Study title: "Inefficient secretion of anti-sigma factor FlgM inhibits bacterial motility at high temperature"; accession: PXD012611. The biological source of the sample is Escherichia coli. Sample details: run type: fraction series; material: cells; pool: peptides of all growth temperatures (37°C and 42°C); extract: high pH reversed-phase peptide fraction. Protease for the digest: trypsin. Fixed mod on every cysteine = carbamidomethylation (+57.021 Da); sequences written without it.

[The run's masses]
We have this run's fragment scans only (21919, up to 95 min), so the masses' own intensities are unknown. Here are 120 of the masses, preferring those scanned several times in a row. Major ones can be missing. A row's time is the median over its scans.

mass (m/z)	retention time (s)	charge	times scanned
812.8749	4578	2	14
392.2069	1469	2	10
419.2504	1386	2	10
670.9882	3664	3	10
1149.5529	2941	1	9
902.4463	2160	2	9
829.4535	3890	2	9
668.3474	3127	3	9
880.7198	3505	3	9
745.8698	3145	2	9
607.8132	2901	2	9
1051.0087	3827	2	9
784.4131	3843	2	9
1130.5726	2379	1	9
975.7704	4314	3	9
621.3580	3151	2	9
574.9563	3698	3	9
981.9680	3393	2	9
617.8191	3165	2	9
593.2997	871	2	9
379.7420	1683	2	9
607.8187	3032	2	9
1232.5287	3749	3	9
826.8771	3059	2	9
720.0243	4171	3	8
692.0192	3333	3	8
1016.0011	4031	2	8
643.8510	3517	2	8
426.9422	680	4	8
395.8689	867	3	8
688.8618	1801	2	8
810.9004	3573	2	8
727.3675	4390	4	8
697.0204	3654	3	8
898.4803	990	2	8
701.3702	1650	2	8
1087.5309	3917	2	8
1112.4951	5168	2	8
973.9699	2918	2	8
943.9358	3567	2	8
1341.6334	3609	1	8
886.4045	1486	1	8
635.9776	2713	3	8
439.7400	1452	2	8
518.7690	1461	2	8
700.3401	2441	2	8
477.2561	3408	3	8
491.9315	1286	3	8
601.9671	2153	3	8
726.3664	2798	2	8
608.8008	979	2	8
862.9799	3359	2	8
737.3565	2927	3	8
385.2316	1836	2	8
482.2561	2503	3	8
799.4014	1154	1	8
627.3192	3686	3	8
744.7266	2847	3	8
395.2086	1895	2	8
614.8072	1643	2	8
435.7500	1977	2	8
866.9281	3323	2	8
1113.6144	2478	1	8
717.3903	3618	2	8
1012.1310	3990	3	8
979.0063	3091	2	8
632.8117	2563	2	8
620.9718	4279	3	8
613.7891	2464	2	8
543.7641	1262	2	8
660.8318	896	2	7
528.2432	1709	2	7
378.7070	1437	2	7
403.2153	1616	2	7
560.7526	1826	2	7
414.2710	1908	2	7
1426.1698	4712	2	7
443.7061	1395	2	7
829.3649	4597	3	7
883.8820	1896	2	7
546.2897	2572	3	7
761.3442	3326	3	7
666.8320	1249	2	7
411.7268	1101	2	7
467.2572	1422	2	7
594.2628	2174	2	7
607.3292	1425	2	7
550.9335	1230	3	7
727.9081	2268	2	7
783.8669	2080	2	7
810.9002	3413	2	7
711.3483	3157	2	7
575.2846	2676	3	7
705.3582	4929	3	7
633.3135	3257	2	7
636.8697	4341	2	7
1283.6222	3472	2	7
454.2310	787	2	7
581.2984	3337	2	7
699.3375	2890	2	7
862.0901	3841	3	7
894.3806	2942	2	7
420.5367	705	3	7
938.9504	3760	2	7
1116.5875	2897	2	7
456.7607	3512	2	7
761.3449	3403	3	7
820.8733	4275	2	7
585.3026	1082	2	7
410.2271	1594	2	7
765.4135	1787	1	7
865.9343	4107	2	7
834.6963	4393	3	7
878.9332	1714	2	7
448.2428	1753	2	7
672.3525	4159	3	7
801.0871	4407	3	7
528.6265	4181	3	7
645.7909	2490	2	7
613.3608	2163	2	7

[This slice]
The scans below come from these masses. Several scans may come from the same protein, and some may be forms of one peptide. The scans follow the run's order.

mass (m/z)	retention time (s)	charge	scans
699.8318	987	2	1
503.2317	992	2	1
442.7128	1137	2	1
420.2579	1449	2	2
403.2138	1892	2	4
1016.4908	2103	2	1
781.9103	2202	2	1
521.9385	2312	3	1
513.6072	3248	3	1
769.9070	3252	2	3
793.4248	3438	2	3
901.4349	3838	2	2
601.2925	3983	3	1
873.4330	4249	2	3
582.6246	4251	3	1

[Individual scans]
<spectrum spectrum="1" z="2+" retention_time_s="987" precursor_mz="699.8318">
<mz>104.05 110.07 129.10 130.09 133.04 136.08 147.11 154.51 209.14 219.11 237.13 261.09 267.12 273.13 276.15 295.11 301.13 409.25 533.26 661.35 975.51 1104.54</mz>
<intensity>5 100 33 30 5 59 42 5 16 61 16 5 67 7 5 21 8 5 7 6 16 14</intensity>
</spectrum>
Hits:
#1 YMENSLKEQEK | 0.99
Source protein: FKBP-type peptidyl-prolyl cis-trans isomerase FkpA (fkpA, P65765)
Marked peaks:
- M immonium, 104.05
- y1-18, 129.10
- y1-17, 130.09
- Y immonium, 136.08
- y1, 147.11
- internal-ME, 261.09
- a2, 267.12
- y2, 276.15
- b2, 295.11
- y4, 533.26
- y5, 661.35
- y8, 975.51

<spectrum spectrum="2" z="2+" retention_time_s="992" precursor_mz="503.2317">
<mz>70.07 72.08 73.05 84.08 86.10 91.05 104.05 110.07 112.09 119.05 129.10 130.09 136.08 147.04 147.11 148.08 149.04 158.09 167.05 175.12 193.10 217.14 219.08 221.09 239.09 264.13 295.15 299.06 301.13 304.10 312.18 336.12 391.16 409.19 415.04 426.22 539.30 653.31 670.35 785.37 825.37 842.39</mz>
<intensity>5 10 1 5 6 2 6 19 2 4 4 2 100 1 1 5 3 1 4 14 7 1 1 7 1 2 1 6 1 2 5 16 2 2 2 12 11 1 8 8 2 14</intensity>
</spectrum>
Hits:
#1 YGDMINHR | 0.99
Source protein: Exoribonuclease 2 (rnb, Q8X7D6)
Marked peaks:
- L/I immonium, 86.10
- M immonium, 104.05
- H immonium, 110.07
- R-17 immonium, 112.09
- Y immonium, 136.08
- y1-17, 158.09
- y1, 175.12
- a2, 193.10
- b2, 221.09
- y2-17, 295.15
- internal-GDM, 304.10
- y2, 312.18
- b3, 336.12
- y3-17, 409.19
- y3, 426.22
- y4, 539.30
- y5-17, 653.31
- y5, 670.35
- y6, 785.37
- y7-17, 825.37
- y7, 842.39

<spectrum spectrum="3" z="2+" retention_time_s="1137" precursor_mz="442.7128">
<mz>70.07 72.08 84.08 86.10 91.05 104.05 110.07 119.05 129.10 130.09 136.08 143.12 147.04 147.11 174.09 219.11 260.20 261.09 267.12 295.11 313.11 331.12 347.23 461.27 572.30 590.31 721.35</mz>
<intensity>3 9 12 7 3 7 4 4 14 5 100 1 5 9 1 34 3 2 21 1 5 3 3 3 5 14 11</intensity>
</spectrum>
Against scan 1, the neutral mass is about 514.24 Da lighter. The peaks in common include that scan's b2 and y1. Moved by the same mass: scan 1's y8 to 461.27 (y4 here).
Hits:
#1 YMENSLK | 0.99
Source protein: FKBP-type peptidyl-prolyl cis-trans isomerase FkpA (fkpA, P65765)
Marked peaks:
- K-17 immonium, 84.08
- L/I immonium, 86.10
- M immonium, 104.05
- y1-18, 129.10
- y1-17, 130.09
- Y immonium, 136.08
- y1, 147.11
- y2, 260.20
- internal-ME, 261.09
- a2, 267.12
- b2, 295.11
- internal-ENS-18, 313.11
- internal-ENS, 331.12
- y3, 347.23
- y4, 461.27
- y5-18, 572.30
- y5, 590.31
- y6, 721.35

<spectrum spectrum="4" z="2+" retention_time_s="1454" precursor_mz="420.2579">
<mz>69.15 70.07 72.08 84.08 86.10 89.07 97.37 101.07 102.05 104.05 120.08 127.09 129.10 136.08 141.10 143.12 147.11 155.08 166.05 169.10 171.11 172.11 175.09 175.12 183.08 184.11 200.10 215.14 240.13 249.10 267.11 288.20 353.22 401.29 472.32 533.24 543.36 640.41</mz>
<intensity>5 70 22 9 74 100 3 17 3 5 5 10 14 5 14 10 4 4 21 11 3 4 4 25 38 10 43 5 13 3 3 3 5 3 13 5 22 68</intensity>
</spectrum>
Hits:
#1 AQPAAIIR | 0.99
Source protein: Dihydroneopterin triphosphate 2'-epimerase (folX, P0AC21)
Marked peaks:
- P immonium, 70.07
- L/I immonium, 86.10
- Q immonium, 101.07
- internal-PA-28, 141.10
- internal-PA, 169.10
- a2, 172.11
- y1, 175.12
- b2-17, 183.08
- b2, 200.10
- internal-PAA, 240.13
- y2, 288.20
- internal-PAAI, 353.22
- y3, 401.29
- y4, 472.32
- y5, 543.36
- y6, 640.41

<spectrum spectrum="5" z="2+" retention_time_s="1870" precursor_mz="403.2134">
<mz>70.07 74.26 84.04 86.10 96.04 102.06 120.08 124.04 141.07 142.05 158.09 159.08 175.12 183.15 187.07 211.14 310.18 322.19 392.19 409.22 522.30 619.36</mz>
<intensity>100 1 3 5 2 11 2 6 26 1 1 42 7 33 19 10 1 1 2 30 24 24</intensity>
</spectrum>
Hits:
#1 GEPLSFR | 0.99
Source protein: FKBP-type peptidyl-prolyl cis-trans isomerase FkpA (fkpA, P65765)
Marked peaks:
- P immonium, 70.07
- E-18 immonium, 84.04
- L/I immonium, 86.10
- E immonium, 102.06
- F immonium, 120.08
- y1-17, 158.09
- a2, 159.08
- y1, 175.12
- internal-PL-28, 183.15
- b2, 187.07
- internal-PL, 211.14
- y5^2, 310.18
- y2, 322.19
- y3-17, 392.19
- y3, 409.22
- y4, 522.30
- y5, 619.36

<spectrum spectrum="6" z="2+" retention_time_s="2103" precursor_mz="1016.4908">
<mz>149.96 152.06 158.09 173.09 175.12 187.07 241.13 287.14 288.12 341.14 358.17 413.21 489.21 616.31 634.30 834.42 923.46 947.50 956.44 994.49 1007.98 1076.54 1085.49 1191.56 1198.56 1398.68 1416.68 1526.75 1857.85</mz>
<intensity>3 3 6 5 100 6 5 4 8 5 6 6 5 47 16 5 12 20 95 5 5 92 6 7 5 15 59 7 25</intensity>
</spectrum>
Hits:
#1 GETATRPQDEITVQMAER | 0.99
Source protein: Exoribonuclease 2 (rnb, Q8X7D6)
Marked peaks:
- y1-17, 158.09
- internal-TA, 173.09
- y1, 175.12
- b2, 187.07
- y2-17, 287.14
- b3, 288.12
- b4-18, 341.14
- y3-17, 358.17
- y4-17, 489.21
- b6, 616.31
- y5, 634.30
- y7, 834.42
- y16^2, 923.46
- y8, 947.50
- b9, 956.44
- precursor-17^2, 1007.98
- y9, 1076.54
- b10, 1085.49
- y10, 1191.56
- b11, 1198.56
- b13, 1398.68
- y12, 1416.68
- b14, 1526.75
- b17, 1857.85

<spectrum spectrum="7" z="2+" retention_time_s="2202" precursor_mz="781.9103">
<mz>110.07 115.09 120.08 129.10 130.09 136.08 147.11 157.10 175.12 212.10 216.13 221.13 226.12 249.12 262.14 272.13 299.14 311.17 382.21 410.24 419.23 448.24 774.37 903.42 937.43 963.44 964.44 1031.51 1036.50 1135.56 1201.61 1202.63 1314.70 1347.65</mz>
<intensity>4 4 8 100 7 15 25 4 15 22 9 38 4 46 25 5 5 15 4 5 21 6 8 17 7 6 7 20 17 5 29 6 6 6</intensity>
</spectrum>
Hits:
#1 TFIGIKEEEINNR | 0.99
Source protein: Dihydroneopterin triphosphate 2'-epimerase (folX, P0AC21)
Marked peaks:
- F immonium, 120.08
- y1, 175.12
- a2, 221.13
- b2, 249.12
- y2-17, 272.13
- b4, 419.23
- y6, 774.37
- y7, 903.42
- y8, 1031.51
- y10, 1201.61
- y11, 1314.70

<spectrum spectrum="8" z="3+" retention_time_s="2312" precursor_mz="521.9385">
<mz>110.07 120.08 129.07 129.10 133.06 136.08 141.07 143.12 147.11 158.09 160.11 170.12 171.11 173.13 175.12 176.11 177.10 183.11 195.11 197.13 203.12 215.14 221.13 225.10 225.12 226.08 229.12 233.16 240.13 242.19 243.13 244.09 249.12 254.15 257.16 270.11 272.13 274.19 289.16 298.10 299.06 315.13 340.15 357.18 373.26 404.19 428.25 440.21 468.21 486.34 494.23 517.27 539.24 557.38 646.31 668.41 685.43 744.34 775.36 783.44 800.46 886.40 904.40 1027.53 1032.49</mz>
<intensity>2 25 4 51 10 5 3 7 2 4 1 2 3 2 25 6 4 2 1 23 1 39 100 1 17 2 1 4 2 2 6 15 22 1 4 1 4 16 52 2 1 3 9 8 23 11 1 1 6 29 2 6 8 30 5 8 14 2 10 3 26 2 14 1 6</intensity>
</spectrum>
Compared with scan 7, the neutral mass is about 0.99 Da heavier. Recurring here: scan 7's b2 and y1. Shifted by that mass: that scan's y6 to 775.36, y7 to 904.40, y8 to 1032.49.
Hits:
#1 TFIGIKEEEIN[+0.9840]NR | 0.99
Source protein: Dihydroneopterin triphosphate 2'-epimerase (folX, P0AC21)
Marked peaks:
- F immonium, 120.08
- internal-IG-28, 143.12
- y1-17, 158.09
- internal-IG, 171.11
- y1, 175.12
- internal-EI-28, 215.14
- a2, 221.13
- internal-EI-18, 225.12
- internal-IN[+0.9840], 229.12
- internal-IK, 242.19
- internal-EI, 243.13
- b2, 249.12
- y2-17, 272.13
- y2, 289.16
- y3, 404.19
- y4, 517.27
- y5, 646.31
- y6, 775.36
- y7-18, 886.40
- y7, 904.40
- y8, 1032.49

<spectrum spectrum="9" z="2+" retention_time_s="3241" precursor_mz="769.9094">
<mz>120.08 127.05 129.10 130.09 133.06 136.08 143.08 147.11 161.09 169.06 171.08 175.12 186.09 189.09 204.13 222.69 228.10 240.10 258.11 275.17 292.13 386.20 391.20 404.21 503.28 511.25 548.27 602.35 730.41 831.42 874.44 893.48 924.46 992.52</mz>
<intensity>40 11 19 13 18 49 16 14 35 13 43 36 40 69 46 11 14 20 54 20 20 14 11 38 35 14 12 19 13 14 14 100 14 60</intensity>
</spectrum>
Hits:
#1 TSSTGLVYQVVEAGK | 0.99
Source protein: FKBP-type peptidyl-prolyl cis-trans isomerase FkpA (fkpA, P65765)
Marked peaks:
- y1-18, 129.10
- y1-17, 130.09
- Y immonium, 136.08
- y1, 147.11
- a2, 161.09
- b2-18, 171.08
- b2, 189.09
- y2, 204.13
- b3-18, 258.11
- y3, 275.17
- internal-YQ, 292.13
- y4-18, 386.20
- internal-VYQ, 391.20
- y4, 404.21
- y5, 503.28
- y6, 602.35
- y7, 730.41
- y8, 893.48
- y9, 992.52

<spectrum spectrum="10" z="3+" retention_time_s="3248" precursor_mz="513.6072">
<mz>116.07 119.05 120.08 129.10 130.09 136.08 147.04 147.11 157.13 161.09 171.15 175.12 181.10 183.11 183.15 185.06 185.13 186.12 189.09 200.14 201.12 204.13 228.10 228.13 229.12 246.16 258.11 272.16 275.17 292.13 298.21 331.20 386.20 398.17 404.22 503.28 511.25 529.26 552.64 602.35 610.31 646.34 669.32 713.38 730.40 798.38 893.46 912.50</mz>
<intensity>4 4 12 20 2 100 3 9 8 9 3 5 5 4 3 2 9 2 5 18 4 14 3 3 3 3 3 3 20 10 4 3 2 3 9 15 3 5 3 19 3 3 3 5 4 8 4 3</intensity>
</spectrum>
The same neutral mass as scan 9, at another charge and at about the same time. Recurring here: scan 9's y1, y2, y3, y4, y5, y6, y7 and y8.
Hits:
#1 TSSTGLVYQVVEAGK | 0.99
Source protein: FKBP-type peptidyl-prolyl cis-trans isomerase FkpA (fkpA, P65765)
Marked peaks:
- y1-18, 129.10
- y1-17, 130.09
- Y immonium, 136.08
- y1, 147.11
- a2, 161.09
- y2-18, 186.12
- b2, 189.09
- internal-QV-28, 200.14
- internal-VE-28, 201.12
- y2, 204.13
- internal-QV, 228.13
- internal-VE, 229.12
- b3-18, 258.11
- internal-TGL, 272.16
- y3, 275.17
- internal-YQ, 292.13
- y4-18, 386.20
- y4, 404.22
- y5, 503.28
- b6-18, 529.26
- y6, 602.35
- b7, 646.34
- y7-17, 713.38
- y7, 730.40
- y8, 893.46

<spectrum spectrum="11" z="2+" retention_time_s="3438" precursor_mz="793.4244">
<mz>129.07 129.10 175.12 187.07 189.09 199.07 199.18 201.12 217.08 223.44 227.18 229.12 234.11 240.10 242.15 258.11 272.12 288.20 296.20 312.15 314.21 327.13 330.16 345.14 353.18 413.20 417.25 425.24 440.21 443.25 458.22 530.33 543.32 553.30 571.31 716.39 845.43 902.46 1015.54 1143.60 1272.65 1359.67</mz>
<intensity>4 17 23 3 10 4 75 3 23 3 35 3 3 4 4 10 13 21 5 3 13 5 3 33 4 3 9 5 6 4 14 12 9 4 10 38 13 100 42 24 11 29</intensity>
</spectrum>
Hits:
#1 LLSEQLGEGEIELR | 0.99
Source protein: Probable ketoamine kinase YniA (yniA, P58065)
Marked peaks:
- y1, 175.12
- internal-GE, 187.07
- internal-SE-28, 189.09
- internal-SE-18, 199.07
- a2, 199.18
- internal-LS, 201.12
- internal-SE, 217.08
- b2, 227.18
- internal-EQ-18, 240.10
- internal-QL, 242.15
- internal-EQ, 258.11
- y2, 288.20
- b3-18, 296.20
- internal-LSE-18, 312.15
- b3, 314.21
- internal-SEQ-18, 327.13
- internal-LSE, 330.16
- internal-SEQ, 345.14
- y3, 417.25
- b4-18, 425.24
- b4, 443.25
- internal-LSEQ, 458.22
- y4, 530.33
- a5, 543.32
- b5-18, 553.30
- b5, 571.31
- y6, 716.39
- y7, 845.43
- y8, 902.46
- y9, 1015.54
- y10, 1143.60
- y12, 1359.67

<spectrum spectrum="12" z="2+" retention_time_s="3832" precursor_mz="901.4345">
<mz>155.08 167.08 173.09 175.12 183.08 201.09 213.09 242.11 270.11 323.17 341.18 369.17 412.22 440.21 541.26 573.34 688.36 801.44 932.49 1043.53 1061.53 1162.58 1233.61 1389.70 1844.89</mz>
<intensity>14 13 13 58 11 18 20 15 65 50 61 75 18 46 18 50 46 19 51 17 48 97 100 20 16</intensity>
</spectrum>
Hits:
#1 EAPDGVATEMLDEGLVR | 0.99
Source protein: Exoribonuclease 2 (rnb, Q8X7D6)
Marked peaks:
- a2, 173.09
- y1, 175.12
- b2-18, 183.08
- b2, 201.09
- internal-PD, 213.09
- internal-PDG, 270.11
- internal-PDGV, 369.17
- internal-PDGVA, 440.21
- internal-PDGVAT, 541.26
- y5, 573.34
- y6, 688.36
- y7, 801.44
- y8, 932.49
- y9-18, 1043.53
- y9, 1061.53
- y10, 1162.58
- y11, 1233.61
- y13, 1389.70

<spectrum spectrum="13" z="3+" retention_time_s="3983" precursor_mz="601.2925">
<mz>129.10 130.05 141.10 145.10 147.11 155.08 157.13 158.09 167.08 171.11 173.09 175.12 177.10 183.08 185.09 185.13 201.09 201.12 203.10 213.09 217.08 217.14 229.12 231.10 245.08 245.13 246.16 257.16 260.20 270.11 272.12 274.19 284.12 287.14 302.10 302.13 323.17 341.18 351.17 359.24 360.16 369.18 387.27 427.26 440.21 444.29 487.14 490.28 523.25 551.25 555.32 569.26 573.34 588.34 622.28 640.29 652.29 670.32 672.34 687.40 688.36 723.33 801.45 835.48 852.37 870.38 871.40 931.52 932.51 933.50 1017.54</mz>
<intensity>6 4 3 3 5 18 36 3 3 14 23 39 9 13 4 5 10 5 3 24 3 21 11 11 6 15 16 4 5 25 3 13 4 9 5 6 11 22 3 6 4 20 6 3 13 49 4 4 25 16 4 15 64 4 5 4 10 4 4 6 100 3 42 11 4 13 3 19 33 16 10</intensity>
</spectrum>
Same neutral mass as scan 12, in a different charge state, but 3 min later. The peaks in common include scan 12's b2, y1, y5, y6 and y7.
Hits:
#1 EAPDGVATEMLDEGLVR | 0.99
Source protein: Exoribonuclease 2 (rnb, Q8X7D6)
Marked peaks:
- y1-17, 158.09
- internal-VA, 171.11
- a2, 173.09
- y1, 175.12
- b2-18, 183.08
- internal-PD-28, 185.09
- b2, 201.09
- internal-LD-28, 201.12
- internal-TE-28, 203.10
- internal-PD, 213.09
- internal-DE-28, 217.08
- internal-LD, 229.12
- internal-TE, 231.10
- internal-DE, 245.08
- y2-17, 257.16
- internal-PDG, 270.11
- internal-DGV, 272.12
- y2, 274.19
- internal-APD, 284.12
- internal-DEG, 302.10
- internal-ATE, 302.13
- internal-MLD, 360.16
- internal-PDGV, 369.18
- y3, 387.27
- y4-17, 427.26
- internal-PDGVA, 440.21
- y4, 444.29
- b6-18, 551.25
- y5-18, 555.32
- b6, 569.26
- y5, 573.34
- b7-18, 622.28
- b7, 640.29
- y6, 688.36
- b8-18, 723.33
- y7, 801.45
- b9-18, 852.37
- b9, 870.38

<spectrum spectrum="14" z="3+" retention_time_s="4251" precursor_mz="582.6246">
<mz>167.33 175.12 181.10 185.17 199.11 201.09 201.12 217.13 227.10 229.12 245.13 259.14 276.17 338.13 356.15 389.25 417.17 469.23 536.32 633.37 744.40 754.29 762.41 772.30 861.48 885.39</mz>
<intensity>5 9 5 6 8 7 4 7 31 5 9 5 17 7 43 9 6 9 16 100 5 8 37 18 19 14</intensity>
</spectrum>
Hits:
#1 ESAEPEELVEPFLTR | 0.99
Source protein: Exoribonuclease 2 (rnb, Q8X7D6)
Marked peaks:
- y1, 175.12
- internal-EP-28, 199.11
- internal-AE, 201.09
- internal-VE-28, 201.12
- internal-PF-28, 217.13
- internal-EP, 227.10
- internal-VE, 229.12
- internal-PF, 245.13
- y2-17, 259.14
- y2, 276.17
- internal-EPE-18, 338.13
- internal-EPE, 356.15
- y3, 389.25
- b4, 417.17
- internal-PEEL, 469.23
- y4, 536.32
- y5, 633.37
- y6-18, 744.40
- b7-18, 754.29
- y6, 762.41
- b7, 772.30
- y7, 861.48
- b8, 885.39

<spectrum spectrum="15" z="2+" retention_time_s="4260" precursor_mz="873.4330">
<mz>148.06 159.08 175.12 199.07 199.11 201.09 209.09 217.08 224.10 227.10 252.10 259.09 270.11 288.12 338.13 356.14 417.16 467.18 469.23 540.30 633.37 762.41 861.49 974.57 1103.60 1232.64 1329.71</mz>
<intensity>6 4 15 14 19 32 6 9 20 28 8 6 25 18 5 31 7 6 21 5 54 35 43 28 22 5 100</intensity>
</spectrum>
Same neutral mass as scan 14, in a different charge state and at about the same time. Recurring here: scan 14's b4, y1, y5, y6 and y7.
Hits:
#1 ESAEPEELVEPFLTR | 0.99
Source protein: Exoribonuclease 2 (rnb, Q8X7D6)
Marked peaks:
- internal-SA, 159.08
- y1, 175.12
- b2-18, 199.07
- internal-EP-28, 199.11
- internal-AE, 201.09
- internal-EP-18, 209.09
- b2, 217.08
- internal-EP, 227.10
- internal-EE, 259.09
- b3-18, 270.11
- b3, 288.12
- internal-EPE-18, 338.13
- internal-EPE, 356.14
- b4, 417.16
- internal-PEEL, 469.23
- y5, 633.37
- y6, 762.41
- y7, 861.49
- y8, 974.57
- y9, 1103.60
- y10, 1232.64
- y11, 1329.71

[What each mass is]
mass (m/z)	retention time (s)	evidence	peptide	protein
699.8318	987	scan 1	YMENSLKEQEK	fkpA
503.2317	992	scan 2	YGDMINHR	rnb
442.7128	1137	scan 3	YMENSLK	fkpA
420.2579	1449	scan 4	AQPAAIIR	folX
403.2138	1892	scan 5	GEPLSFR	fkpA
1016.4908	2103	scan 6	GETATRPQDEITVQMAER	rnb
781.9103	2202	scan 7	TFIGIKEEEINNR	folX
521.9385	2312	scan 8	TFIGIKEEEIN[+0.9840]NR	folX
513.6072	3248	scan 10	TSSTGLVYQVVEAGK	fkpA
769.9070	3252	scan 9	TSSTGLVYQVVEAGK	fkpA
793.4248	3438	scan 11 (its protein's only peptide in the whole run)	LLSEQLGEGEIELR	yniA (rests on one peptide)
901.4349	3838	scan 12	EAPDGVATEMLDEGLVR	rnb
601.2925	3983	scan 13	EAPDGVATEMLDEGLVR	rnb
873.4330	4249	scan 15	ESAEPEELVEPFLTR	rnb
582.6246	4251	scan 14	ESAEPEELVEPFLTR	rnb

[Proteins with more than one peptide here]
- Scans 1, 3, 5, 9 and 10: 4 peptides of FKBP-type peptidyl-prolyl cis-trans isomerase FkpA (fkpA, P65765). These scans cover residues 59-69, 143-157 and 188-194 of its 270 residues.
- Scans 2, 6, 12, 13, 14 and 15: 4 peptides of Exoribonuclease 2 (rnb, Q8X7D6). These scans cover residues 71-85, 173-189, 502-509 and 517-534 of its 644 residues.
- Scans 4, 7 and 8: 2 peptides of Dihydroneopterin triphosphate 2'-epimerase (folX, P0AC21). These scans cover residues 2-9 and 17-29 of its 120 residues.